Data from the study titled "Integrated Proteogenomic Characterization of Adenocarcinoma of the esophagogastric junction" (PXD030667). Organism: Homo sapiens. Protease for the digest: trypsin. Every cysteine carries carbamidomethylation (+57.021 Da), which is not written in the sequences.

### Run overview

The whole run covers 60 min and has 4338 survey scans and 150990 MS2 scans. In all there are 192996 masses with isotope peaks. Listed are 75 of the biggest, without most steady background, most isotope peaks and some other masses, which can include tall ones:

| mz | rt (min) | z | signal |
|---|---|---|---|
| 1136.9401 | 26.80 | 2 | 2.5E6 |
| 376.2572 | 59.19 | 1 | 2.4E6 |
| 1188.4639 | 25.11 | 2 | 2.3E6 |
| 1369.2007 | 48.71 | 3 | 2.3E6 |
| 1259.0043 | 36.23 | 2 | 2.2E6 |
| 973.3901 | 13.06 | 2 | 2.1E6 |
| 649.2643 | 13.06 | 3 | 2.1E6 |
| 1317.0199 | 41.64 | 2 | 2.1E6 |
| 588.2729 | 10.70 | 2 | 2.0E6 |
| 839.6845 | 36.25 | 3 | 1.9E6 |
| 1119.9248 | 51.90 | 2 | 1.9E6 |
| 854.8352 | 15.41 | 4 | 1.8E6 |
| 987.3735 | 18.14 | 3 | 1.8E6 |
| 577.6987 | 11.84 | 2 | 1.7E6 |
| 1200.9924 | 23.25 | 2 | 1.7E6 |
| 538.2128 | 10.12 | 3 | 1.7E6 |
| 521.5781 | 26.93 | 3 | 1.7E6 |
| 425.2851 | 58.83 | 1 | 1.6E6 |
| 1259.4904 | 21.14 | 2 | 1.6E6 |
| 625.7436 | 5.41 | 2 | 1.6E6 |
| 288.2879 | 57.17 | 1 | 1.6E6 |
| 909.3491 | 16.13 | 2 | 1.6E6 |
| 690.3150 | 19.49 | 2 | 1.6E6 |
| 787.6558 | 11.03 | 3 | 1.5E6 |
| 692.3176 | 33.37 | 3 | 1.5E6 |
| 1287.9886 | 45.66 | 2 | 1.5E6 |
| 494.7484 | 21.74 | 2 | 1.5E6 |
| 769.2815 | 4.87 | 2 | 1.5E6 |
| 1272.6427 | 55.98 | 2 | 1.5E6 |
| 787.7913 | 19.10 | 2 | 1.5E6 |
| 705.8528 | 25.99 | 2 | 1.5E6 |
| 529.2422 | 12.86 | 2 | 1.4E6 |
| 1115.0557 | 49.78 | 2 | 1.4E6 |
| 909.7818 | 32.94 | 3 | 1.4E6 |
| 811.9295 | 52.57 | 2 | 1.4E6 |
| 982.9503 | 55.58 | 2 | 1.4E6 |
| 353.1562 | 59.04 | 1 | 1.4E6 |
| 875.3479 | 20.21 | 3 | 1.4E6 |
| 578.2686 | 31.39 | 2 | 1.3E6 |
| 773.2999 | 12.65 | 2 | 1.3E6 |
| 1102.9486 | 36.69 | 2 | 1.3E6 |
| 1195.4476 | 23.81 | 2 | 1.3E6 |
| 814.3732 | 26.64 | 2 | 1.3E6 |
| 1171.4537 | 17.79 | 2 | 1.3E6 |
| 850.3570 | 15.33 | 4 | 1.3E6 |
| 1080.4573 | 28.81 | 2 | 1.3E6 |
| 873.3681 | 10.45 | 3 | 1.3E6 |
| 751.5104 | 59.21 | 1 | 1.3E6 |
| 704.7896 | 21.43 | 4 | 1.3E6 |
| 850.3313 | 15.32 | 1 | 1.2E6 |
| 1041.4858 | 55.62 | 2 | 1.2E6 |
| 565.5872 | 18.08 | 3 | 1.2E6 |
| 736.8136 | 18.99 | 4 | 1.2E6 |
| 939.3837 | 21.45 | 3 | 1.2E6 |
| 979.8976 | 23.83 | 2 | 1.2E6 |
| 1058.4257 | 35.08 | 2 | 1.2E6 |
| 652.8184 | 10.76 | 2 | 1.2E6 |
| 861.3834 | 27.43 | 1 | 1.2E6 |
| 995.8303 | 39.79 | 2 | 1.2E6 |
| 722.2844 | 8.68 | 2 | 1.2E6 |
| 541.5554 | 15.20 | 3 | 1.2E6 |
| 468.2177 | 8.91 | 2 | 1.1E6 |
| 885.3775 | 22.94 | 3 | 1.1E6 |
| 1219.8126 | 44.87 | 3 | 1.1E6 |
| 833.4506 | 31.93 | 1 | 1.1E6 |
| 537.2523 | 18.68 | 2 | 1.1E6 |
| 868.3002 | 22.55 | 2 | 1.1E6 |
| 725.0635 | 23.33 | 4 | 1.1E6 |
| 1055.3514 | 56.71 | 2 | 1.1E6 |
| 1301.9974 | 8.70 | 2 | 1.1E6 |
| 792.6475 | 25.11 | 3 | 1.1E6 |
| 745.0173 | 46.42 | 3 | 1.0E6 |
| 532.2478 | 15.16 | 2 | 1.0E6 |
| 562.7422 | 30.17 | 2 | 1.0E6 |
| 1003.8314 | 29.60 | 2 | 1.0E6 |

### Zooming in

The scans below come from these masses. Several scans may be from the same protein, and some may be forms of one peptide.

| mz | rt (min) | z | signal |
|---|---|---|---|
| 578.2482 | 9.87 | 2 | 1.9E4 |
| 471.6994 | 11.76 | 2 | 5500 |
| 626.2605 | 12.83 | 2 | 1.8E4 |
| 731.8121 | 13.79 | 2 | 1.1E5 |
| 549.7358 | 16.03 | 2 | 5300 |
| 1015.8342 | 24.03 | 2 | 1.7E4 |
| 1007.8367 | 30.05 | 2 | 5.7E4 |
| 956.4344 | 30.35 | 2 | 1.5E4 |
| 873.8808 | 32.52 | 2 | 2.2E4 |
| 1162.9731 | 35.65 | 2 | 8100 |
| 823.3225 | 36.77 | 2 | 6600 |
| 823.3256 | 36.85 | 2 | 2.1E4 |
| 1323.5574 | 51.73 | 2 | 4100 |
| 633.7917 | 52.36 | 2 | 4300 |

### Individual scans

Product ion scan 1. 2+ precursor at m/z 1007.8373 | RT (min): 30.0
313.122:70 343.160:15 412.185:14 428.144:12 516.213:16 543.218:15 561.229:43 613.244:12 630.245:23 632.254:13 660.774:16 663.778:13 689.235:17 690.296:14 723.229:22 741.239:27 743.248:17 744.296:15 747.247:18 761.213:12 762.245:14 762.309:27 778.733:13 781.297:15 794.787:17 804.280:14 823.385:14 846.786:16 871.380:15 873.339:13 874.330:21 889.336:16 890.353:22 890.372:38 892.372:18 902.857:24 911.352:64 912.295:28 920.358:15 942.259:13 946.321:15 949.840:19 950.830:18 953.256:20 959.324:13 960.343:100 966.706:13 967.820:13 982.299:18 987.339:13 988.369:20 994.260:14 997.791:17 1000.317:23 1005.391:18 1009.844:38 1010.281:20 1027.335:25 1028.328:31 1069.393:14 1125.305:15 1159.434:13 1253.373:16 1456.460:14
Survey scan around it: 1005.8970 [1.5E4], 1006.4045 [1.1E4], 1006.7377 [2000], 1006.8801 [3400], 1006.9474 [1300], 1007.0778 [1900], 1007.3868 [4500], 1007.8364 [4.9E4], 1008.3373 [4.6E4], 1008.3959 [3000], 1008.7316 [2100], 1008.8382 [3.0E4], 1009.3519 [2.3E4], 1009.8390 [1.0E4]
Identified fragments: y2 +FM(+15.99) at 313.122, y7 at 953.256, y8 +G at 1010.281, y9 +D at 1125.305, y10 +Q at 1253.373, b3 +VEN at 343.160, b5 +MS at 561.229, b7 +SN at 762.309, b8 +Q at 890.372, b9 +D at 1005.391, y6-98 at 741.239, y8-98 at 912.295, y9-98 at 1027.335, b5-18 at 543.218, b6-18 at 630.245, b7-18 at 744.296, b8-17 at 873.339, b9-17 at 988.369, b11-17 at 1159.434
Top candidate: VENMSSNQDGNDS(+79.97)DEFM(+15.99)
Confidence in the match: 99%
Other candidates: none close
From: Coiled-coil domain-containing protein 25 (CCDC25, Q86WR0)

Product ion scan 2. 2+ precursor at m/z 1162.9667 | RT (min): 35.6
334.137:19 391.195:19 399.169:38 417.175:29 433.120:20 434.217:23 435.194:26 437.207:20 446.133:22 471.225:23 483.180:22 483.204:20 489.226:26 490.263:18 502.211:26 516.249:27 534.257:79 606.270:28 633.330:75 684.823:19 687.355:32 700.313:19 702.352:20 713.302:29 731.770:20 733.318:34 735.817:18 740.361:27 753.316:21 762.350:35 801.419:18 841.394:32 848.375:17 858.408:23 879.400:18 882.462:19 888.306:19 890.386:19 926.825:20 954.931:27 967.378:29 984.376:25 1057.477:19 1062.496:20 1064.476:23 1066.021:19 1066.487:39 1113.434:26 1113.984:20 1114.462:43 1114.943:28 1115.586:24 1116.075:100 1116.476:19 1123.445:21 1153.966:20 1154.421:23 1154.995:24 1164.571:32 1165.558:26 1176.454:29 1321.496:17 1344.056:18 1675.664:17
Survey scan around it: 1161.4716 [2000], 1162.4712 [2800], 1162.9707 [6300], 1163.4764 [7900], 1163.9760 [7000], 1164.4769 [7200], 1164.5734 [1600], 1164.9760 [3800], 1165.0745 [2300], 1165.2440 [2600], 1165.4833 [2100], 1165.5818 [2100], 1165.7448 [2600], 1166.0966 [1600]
Identified fragments: y5 at 606.270, y11 at 1176.454, b3 +ADF at 334.137, b4 +T at 435.194, b5 +V at 534.257, b6 +V at 633.330, b11 at 1062.496, y4-17 at 502.211, y9-98 at 890.386, b4-18 at 417.175, b5-18 at 516.249, b9-18 at 858.408, precursor-98^2 at 1113.984, precursor-18^2 at 1153.966
Top candidate: ADFTVVAGDEGSSTTGGS(+79.97)SEENK
Confidence in the match: 35%
Other candidates: ADFTVVAGDEGSSTT(+79.97)GGSSEENK (prob. 35%); ADFTVVAGDEGSSTTGGSS(+79.97)EENK (prob. 10%)
The doubt is over which residue is modified.
From: DNA ligase 3 (LIG3, P49916)

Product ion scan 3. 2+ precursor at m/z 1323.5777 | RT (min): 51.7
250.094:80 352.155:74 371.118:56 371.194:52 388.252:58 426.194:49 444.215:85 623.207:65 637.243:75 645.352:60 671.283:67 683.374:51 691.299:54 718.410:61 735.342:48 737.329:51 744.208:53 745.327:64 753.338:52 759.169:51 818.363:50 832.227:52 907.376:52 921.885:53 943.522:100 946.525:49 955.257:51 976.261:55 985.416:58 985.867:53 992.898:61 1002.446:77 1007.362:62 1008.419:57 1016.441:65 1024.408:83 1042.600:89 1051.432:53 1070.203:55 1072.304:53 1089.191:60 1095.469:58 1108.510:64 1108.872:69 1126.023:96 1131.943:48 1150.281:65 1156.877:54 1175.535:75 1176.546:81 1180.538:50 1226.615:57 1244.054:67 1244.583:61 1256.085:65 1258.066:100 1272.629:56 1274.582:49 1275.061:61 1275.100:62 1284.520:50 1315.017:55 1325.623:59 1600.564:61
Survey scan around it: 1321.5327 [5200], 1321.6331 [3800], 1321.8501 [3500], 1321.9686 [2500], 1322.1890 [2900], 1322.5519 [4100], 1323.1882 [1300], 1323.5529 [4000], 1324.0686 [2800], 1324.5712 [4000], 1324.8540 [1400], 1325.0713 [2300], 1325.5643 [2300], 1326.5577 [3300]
Identified fragments: y3 +LQK at 388.252, y5 +EQ at 645.352, y8 +LNA at 943.522, y9 +V at 1042.600, y11 +DD at 1272.629, b5 at 623.207, y21-18^2 at 1180.538, b7-98 at 753.338, precursor-98^2 at 1274.582
Top candidate: T(+79.97)SQPEDLTDGSYDDVLNAEQLQK
Confidence in the match: 60%
Other candidates: TS(+79.97)QPEDLTDGSYDDVLNAEQLQK (prob. 15%)
The doubt is over which residue is modified.
From: Armadillo repeat-containing protein 10 (ARMC10, Q8N2F6), if the peptide is right

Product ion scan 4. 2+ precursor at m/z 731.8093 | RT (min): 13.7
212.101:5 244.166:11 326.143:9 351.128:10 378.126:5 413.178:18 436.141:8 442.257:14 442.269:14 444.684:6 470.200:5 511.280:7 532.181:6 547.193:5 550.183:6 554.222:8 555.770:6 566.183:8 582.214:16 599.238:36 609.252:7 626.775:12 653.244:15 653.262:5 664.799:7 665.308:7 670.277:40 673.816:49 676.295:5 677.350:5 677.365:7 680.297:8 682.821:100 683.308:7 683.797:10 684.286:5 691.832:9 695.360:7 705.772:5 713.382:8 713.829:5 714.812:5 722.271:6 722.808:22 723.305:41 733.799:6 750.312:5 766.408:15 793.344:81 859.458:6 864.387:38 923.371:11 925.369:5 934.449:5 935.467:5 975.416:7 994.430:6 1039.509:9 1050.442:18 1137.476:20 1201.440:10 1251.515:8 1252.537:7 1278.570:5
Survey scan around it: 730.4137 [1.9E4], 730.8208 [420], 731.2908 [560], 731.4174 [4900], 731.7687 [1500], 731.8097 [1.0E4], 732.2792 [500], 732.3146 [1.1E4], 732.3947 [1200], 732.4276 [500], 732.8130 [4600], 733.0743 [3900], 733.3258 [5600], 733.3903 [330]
Identified fragments: y2 +PK at 244.166, y4 +PT at 442.269, y5 +S(+79.97) at 609.252, y7 +PS at 793.344, y8 +A at 864.387, y10 +GE at 1050.442, y11 +S at 1137.476, y12 +N at 1251.515, b2 +PN at 212.101, b3 +N at 326.143, b4 +S at 413.178, b5 +G at 470.200, b6 +E at 599.238, b7 +A at 670.277, y5-98 at 511.280, y7-98 at 695.360, y8-98 at 766.408, y9-18 at 975.416, y11-98 at 1039.509, b6-17 at 582.214, b7-17 at 653.244, b8-17 at 750.312, b10-98 at 923.371, b12-18 at 1201.440, precursor-98^2 at 682.821, precursor-18^2 at 722.808, precursor-17^2 at 723.305
Top candidate: PNNSGEAPSS(+79.97)PTPK
Confidence in the match: 90%
Other candidates: PNNSGEAPS(+79.97)SPTPK (prob. 5%)
The doubt is over which residue is modified.
From: DNA ligase 3 (LIG3, P49916)

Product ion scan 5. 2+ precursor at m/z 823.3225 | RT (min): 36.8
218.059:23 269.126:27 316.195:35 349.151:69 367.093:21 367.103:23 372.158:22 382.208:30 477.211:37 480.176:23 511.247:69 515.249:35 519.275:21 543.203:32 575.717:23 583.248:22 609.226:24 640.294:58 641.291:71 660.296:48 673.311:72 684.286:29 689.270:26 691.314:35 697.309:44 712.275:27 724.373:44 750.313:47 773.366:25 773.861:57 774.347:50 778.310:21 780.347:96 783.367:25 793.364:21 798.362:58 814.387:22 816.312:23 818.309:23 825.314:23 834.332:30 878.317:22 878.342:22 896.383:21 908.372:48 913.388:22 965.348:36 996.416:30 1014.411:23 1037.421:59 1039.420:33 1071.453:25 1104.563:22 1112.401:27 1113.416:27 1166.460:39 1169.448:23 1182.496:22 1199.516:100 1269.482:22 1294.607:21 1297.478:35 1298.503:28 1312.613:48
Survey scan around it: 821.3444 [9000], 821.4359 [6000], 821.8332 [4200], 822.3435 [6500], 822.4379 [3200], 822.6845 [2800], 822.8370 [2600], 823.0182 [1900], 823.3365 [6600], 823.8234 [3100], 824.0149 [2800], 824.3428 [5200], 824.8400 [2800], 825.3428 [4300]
Identified fragments: y3 +LCG at 349.151, y4 +Q at 477.211, y7 +SEG at 750.313, y9 +GT at 908.372, y10 +E at 1037.421, y11 +E at 1166.460, b4 at 367.103, b5 +L at 480.176, b6 +E at 609.226, b11 at 1112.401, b12 +G at 1169.448, b13 +Q at 1297.478, y2-18 at 218.059, y8-17 at 834.332, b4-98 at 269.126, b5-98 at 382.208, b6-98 at 511.247, b7-98 at 640.294, b8-98 at 697.309, b9-98 at 798.362, b9-18 at 878.317, b10-18 at 965.348, b12-98 at 1071.453, b13-98 at 1199.516, b14-98 at 1312.613, precursor-98^2 at 774.347
Top candidate: S(+79.97)AGALEEGTSEGQLCG
Confidence in the match: 99%
Other candidates: none close
From: Armadillo repeat-containing protein 10 (ARMC10, Q8N2F6)

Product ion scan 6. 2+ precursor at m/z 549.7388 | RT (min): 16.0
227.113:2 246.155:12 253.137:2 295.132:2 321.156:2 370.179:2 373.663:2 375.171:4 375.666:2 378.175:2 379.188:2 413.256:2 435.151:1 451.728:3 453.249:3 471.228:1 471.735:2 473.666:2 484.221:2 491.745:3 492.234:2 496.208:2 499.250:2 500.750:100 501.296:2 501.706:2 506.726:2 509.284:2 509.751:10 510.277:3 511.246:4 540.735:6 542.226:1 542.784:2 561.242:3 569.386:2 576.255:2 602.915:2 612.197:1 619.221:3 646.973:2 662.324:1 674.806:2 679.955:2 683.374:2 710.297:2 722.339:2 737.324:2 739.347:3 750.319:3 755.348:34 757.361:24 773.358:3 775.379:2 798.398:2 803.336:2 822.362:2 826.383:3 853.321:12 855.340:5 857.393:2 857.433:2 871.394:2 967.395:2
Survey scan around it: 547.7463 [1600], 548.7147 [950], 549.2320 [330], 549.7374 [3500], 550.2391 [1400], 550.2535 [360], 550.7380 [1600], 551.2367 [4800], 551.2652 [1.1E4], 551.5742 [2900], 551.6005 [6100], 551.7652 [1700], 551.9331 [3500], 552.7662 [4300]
Identified fragments: y2 +AR at 246.155, y7 at 855.340, b7 at 853.321, y5-98 at 561.242, y7-98 at 757.361, y7-98^2 at 379.188, b2-17 at 227.113, b5-98 at 509.284, b5-18^2 at 295.132, b7-98 at 755.348, b7-98^2 at 378.175, b8-98 at 826.383, precursor-98^2 at 500.750, precursor-18^2 at 540.735
Top candidate: SRPVS(+79.97)MDAR
Confidence in the match: 90%
Other candidates: none close
From: Serine/threonine-protein kinase 10 (STK10, O94804)

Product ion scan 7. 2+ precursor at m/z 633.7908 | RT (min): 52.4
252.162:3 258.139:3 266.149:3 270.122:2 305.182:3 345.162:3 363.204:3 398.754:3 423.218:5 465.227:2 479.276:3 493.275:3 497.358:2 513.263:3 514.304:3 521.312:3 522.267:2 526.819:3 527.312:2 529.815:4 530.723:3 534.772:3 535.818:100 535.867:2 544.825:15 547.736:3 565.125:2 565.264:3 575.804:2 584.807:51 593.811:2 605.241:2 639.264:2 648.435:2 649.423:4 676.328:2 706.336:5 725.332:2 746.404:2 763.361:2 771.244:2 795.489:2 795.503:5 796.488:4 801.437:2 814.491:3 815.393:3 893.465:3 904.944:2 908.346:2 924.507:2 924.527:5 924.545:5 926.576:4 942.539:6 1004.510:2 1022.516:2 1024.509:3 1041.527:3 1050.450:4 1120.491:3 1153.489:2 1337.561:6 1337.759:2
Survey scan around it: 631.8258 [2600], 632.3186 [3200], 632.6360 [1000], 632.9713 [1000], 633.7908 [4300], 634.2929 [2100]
Identified fragments: y3 +FEK at 423.218, y5 +S(+79.97)T(+79.97) at 771.244, y8 +LRL at 1153.489, b8 at 1120.491, b6-98 at 746.404, b7-98 at 893.465, b8-98 at 1022.516, precursor-98^2 at 584.807
Top candidate: ILRLS(+79.97)T(+79.97)FEK
Confidence in the match: 98%
Other candidates: none close
From: Serine/threonine-protein kinase 10 (STK10, O94804)

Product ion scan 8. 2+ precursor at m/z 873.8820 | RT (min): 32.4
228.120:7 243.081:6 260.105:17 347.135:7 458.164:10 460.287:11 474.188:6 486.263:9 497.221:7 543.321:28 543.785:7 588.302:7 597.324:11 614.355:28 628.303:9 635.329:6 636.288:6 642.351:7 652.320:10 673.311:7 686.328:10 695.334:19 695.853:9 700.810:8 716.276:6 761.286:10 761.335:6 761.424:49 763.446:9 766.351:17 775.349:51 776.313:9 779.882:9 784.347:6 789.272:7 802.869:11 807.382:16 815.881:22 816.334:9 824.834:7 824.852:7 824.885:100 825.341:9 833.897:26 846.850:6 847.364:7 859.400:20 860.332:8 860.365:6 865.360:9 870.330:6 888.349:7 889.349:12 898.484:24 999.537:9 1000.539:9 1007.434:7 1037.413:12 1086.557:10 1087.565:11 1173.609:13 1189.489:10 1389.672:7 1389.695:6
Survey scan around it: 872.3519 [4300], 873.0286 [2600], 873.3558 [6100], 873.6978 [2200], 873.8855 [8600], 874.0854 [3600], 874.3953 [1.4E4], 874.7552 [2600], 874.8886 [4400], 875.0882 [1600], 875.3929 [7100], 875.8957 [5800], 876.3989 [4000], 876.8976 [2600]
Identified fragments: y4 at 460.287, y7 +FAT(+79.97) at 859.400, y11^2 at 636.288, y12^2 +E at 700.810, b2 +VC at 260.105, b3 +S at 347.135, b8 at 888.349, y5-98 at 543.321, y6-98 at 614.355, y7-98 at 761.424, y8-98 at 898.484, y9-98 at 999.537, y10-98 at 1086.557, y10-98^2 at 543.785, y11-98 at 1173.609, y13-98 at 1389.672, y13-98^2 at 695.334, y14-98^2 at 775.349, b4-18 at 458.164, b8-18 at 870.330, b11-98 at 1189.489, precursor-98^2 at 824.885, precursor-17^2 at 865.360, y9-98 iso1 at 1000.539, y10-98 iso1 at 1087.565
Top candidate: VCSESSTHFAT(+79.97)LTAR
Confidence in the match: 90%
Other candidates: VCSESSTHFATLT(+79.97)AR (prob. 10%)
The doubt is over which residue is modified.
From: Krev interaction trapped protein 1 (KRIT1, O00522)

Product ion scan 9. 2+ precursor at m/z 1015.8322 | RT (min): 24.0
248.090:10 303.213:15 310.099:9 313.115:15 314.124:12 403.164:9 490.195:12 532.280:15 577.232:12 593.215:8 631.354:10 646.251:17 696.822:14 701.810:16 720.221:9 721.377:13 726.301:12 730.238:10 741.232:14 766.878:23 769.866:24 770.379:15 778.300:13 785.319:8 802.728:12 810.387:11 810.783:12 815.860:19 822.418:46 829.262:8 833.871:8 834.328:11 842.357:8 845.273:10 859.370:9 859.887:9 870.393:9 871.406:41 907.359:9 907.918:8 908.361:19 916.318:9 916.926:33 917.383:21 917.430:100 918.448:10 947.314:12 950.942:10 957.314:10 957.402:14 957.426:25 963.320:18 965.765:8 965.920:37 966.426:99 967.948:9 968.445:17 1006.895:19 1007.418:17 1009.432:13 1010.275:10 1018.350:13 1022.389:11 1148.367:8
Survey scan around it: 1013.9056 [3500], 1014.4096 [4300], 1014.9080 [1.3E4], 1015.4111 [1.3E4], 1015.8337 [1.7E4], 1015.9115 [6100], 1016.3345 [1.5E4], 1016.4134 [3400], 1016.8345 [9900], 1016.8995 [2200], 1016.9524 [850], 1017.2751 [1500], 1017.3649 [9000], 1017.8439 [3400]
Identified fragments: y8 at 1010.275, b4 at 490.195, b7 +SSN at 778.300, y6-98 at 741.232, b6-18 at 646.251, b8-64 at 842.357
Top candidate: VENM(+15.99)SSNQDGNDS(+79.97)DEFM(+15.99)
Confidence in the match: 85%
Other candidates: none close
From: Coiled-coil domain-containing protein 25 (CCDC25, Q86WR0)

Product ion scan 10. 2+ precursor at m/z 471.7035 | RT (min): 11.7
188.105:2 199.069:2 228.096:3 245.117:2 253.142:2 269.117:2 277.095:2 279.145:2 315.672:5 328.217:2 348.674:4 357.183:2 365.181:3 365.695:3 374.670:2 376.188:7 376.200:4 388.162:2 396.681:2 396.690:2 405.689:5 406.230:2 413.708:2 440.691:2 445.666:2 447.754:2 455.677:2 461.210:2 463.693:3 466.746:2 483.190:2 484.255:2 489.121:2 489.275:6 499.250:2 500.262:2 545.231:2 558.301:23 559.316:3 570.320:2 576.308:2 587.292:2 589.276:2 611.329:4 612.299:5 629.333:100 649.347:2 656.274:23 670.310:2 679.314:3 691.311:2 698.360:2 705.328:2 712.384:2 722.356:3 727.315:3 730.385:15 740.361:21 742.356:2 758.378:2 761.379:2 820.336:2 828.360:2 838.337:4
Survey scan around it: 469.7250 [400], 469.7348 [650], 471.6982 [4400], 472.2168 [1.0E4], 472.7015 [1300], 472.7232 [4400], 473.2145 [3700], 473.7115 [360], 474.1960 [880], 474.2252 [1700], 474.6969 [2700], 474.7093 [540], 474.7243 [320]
Identified fragments: y3 +NSR at 376.188, y4 +L at 489.275, y5 +S(+79.97) at 656.274, y6 +A at 727.315, y7 +T at 828.360, y5-98 at 558.301, y6-98 at 629.333, y7-98 at 730.385, y7-98^2 at 365.695, b2-17 at 199.069, b7-98 at 670.310, a2 at 188.105
Top candidate: NTAS(+79.97)LNSR
Confidence in the match: 99%
Other candidates: none close
From: Krev interaction trapped protein 1 (KRIT1, O00522)

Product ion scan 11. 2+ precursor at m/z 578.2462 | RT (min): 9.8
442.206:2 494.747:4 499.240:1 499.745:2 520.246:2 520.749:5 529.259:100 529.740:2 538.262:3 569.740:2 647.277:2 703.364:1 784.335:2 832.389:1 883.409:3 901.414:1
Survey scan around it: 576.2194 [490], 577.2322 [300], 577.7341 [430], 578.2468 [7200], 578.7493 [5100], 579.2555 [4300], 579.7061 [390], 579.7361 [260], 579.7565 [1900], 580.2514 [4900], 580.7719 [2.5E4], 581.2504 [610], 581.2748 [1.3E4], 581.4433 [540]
Identified fragments: y5 at 703.364, y6 +E at 832.389, y7^2 +R at 494.747, b5-98 at 647.277, b6-98 at 784.335, b7-98 at 883.409, b7-98^2 at 442.206, precursor-98^2 at 529.259, precursor-17^2 at 569.740
Top candidate: S(+79.97)REYEHVR
Confidence in the match: 99%
Other candidates: none close
From: Serine/threonine-protein kinase 10 (STK10, O94804)

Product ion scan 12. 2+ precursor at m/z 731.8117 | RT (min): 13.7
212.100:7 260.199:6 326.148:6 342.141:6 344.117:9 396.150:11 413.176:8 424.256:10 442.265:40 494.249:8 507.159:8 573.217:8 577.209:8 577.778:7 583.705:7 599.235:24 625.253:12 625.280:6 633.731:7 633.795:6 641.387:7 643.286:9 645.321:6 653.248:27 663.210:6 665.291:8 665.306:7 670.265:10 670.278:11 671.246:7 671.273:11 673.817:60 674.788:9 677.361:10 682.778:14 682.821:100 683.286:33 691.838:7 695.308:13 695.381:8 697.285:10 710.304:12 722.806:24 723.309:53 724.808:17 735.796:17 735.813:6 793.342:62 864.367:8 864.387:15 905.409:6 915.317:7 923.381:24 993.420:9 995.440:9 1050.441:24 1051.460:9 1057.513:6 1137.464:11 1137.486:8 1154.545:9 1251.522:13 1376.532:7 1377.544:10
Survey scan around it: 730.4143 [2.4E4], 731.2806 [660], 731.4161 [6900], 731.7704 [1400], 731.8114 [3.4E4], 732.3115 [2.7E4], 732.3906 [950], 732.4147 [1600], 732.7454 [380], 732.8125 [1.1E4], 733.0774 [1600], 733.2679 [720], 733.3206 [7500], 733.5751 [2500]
Same precursor as scan 4 and at about the same time. Recurring here: scan 4's b6, b7, y4, y7, y8, y10, y11 and y12.
Identified fragments: y4 at 442.265, y7 +PSS(+79.97) at 793.342, y8 +A at 864.387, y9 +E at 993.420, y10 +G at 1050.441, y11 +S at 1137.486, y12 +N at 1251.522, y13^2 +N at 683.286, b2 +PN at 212.100, b3 +N at 326.148, b4 +S at 413.176, b6 +GE at 599.235, b7 +A at 670.278, y4-18 at 424.256, y7-98 at 695.381, y13-17^2 at 674.788, b4-17 at 396.150, b7-17 at 653.248, b10-98 at 923.381, precursor-98^2 at 682.821, precursor-18^2 at 722.806, precursor-17^2 at 723.309
Top candidate: PNNSGEAPSS(+79.97)PTPK
Confidence in the match: 85%
Other candidates: PNNSGEAPS(+79.97)SPTPK (prob. 10%)
The doubt is over which residue is modified.
From: DNA ligase 3 (LIG3, P49916)

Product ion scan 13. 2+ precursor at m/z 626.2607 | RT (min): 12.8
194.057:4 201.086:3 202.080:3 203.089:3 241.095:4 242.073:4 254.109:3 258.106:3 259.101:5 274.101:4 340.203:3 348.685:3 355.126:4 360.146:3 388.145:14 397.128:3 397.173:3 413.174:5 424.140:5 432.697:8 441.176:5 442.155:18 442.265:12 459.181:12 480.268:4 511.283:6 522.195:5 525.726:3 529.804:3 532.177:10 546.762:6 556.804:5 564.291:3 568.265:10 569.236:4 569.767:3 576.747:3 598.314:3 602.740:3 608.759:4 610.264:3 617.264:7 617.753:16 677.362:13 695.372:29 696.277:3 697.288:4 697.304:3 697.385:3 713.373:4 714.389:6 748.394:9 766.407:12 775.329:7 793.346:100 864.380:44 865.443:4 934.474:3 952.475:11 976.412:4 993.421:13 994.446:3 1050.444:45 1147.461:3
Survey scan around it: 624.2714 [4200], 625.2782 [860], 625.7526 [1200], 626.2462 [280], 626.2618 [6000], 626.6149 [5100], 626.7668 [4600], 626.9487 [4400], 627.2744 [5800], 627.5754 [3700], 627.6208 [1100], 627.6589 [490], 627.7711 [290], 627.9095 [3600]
Compared with scan 4, this peptide measures about 211.10 Da lighter. Shared peaks include that scan's y4, y7, y8 and y10. Shifted by that mass: that scan's b4 to 202.080 (b2 here), b5 to 259.101 (b3 here), b6 to 388.145 (b4 here), b7 to 459.181 (b5 here).
Identified fragments: y4 at 442.265, y7 +PSS(+79.97) at 793.346, y7^2 at 397.173, y8 +A at 864.380, y8^2 at 432.697, y9 +E at 993.421, y10 +G at 1050.444, y10^2 at 525.726, y11^2 +S at 569.236, b2 +NS at 202.080, b3 +G at 259.101, b4 +E at 388.145, b5 +A at 459.181, y5-98 at 511.283, y6-98 at 598.314, y7-98 at 695.372, y7-18 at 775.329, y8-98 at 766.407, y10-98 at 952.475, b3-18 at 241.095, b3-17 at 242.073, b5-18 at 441.176, b5-17 at 442.155, precursor-18^2 at 617.264, precursor-17^2 at 617.753, internal EA at 201.086, internal GEA at 258.106, internal SGE at 274.101
Top candidate: NSGEAPSS(+79.97)PTPK
Confidence in the match: 95%
Other candidates: none close
From: DNA ligase 3 (LIG3, P49916)

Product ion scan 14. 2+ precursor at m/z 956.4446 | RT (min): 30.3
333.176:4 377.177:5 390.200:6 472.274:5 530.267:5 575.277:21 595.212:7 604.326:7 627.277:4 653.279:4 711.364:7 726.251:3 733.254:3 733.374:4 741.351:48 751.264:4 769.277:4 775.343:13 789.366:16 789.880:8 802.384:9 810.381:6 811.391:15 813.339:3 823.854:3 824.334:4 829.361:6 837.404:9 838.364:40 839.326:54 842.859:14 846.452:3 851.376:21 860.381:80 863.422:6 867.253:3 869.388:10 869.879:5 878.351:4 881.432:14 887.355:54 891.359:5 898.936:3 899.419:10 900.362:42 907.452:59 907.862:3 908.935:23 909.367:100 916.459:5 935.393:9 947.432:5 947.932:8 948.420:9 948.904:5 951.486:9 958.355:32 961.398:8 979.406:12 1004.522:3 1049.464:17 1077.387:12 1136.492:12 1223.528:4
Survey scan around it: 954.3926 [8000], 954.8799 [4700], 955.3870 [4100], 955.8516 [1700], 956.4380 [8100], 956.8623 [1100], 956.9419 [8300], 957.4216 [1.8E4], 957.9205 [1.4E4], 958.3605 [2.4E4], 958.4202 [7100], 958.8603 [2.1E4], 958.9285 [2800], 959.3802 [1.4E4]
Identified fragments: y3 +GEK at 333.176, y4 +G at 390.200, y6 +TL at 604.326, y7 +E at 733.374, y8 +L at 846.452, y10 +SA at 1004.522, b5 at 530.267, b7 +PN at 741.351, b8-98 at 810.381, precursor-98^2 at 907.452, precursor-18^2 at 947.432, precursor-17^2 at 947.932
Top candidate: ASQSRPNS(+79.97)SALETLGGEK
Confidence in the match: 65%
Other candidates: ASQSRPNSS(+79.97)ALETLGGEK (prob. 25%)
The doubt is over which residue is modified.
From: Serine/threonine-protein kinase 10 (STK10, O94804)

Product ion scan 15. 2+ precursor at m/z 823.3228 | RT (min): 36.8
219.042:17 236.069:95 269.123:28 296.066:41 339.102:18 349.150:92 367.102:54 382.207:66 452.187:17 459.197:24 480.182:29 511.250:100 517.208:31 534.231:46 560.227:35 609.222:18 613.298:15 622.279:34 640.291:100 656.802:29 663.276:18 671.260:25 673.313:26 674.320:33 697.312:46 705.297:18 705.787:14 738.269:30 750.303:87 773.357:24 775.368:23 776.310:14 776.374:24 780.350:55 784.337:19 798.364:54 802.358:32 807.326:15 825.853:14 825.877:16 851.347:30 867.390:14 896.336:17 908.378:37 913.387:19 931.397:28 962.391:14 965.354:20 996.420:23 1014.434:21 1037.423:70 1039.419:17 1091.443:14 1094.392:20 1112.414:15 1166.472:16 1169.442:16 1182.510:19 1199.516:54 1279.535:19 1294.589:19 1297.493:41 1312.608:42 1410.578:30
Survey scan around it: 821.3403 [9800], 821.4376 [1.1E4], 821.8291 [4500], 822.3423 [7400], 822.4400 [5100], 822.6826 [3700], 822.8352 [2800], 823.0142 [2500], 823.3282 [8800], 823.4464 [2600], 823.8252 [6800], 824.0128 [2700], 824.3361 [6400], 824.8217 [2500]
The same precursor as scan 5 and at about the same time. Shared peaks include that scan's b11, b12, b13, y3, y7, y9, y10 and y11.
Identified fragments: y2 +CG at 236.069, y3 +L at 349.150, y5 +GQ at 534.231, y6 +E at 663.276, y7 +S at 750.303, y8 +T at 851.347, y9 +G at 908.378, y10 +E at 1037.423, y11 +E at 1166.472, y12 +L at 1279.535, b3 +S(+79.97)AG at 296.066, b4 +A at 367.102, b5 +L at 480.182, b6 +E at 609.222, b7 +E at 738.269, b9 +GT at 896.336, b11 +SE at 1112.414, b12 +G at 1169.442, b13 +Q at 1297.493, b14 +L at 1410.578, y5-17 at 517.208, b4-98 at 269.123, b5-98 at 382.207, b6-98 at 511.250, b7-98 at 640.291, b8-98 at 697.312, b9-98 at 798.364, b10-18 at 965.354, b11-98 at 1014.434, b11-18 at 1094.392, b13-98 at 1199.516, b14-98 at 1312.608, a5 at 452.187
Top candidate: S(+79.97)AGALEEGTSEGQLCG
Confidence in the match: 99%
Other candidates: none close
From: Armadillo repeat-containing protein 10 (ARMC10, Q8N2F6)

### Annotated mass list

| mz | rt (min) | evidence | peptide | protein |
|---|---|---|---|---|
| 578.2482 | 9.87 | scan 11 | S(+79.97)REYEHVR | STK10 |
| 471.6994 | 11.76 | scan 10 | NTAS(+79.97)LNSR | KRIT1 |
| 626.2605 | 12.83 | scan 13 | NSGEAPSS(+79.97)PTPK | LIG3 |
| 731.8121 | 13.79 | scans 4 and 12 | PNNSGEAPSS(+79.97)PTPK (site uncertain) | LIG3 |
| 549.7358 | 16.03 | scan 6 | SRPVS(+79.97)MDAR | STK10 |
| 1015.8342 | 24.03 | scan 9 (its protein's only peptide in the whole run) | VENM(+15.99)SSNQDGNDS(+79.97)DEFM(+15.99) | CCDC25 (rests on one peptide) |
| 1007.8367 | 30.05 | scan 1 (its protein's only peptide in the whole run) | VENMSSNQDGNDS(+79.97)DEFM(+15.99) | CCDC25 (rests on one peptide) |
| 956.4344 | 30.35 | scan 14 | ASQSRPNS(+79.97)SALETLGGEK (site uncertain) | STK10 |
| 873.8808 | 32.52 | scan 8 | VCSESSTHFAT(+79.97)LTAR (site uncertain) | KRIT1 |
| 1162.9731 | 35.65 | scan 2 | ADFTVVAGDEGSSTTGGS(+79.97)SEENK (site uncertain) | LIG3 |
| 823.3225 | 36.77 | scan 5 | S(+79.97)AGALEEGTSEGQLCG | ARMC10 |
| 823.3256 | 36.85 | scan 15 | S(+79.97)AGALEEGTSEGQLCG | ARMC10 |
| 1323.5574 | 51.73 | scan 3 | T(+79.97)SQPEDLTDGSYDDVLNAEQLQK (uncertain) | ARMC10, if the peptide is right |
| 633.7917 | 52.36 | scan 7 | ILRLS(+79.97)T(+79.97)FEK | STK10 |

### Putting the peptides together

- Scans 2, 4, 12 and 13: 3 peptides of DNA ligase 3 (LIG3, P49916). These scans cover residues 233-246 and 836-858 of its 1009 residues.
- Scans 6, 7, 11 and 14: 4 peptides of Serine/threonine-protein kinase 10 (STK10, O94804). These scans cover residues 9-17, 20-27, 413-421 and 447-464 of its 968 residues.
- Scans 8 and 10: 2 peptides of Krev interaction trapped protein 1 (KRIT1, O00522). These scans cover residues 19-26 and 141-155 of its 736 residues.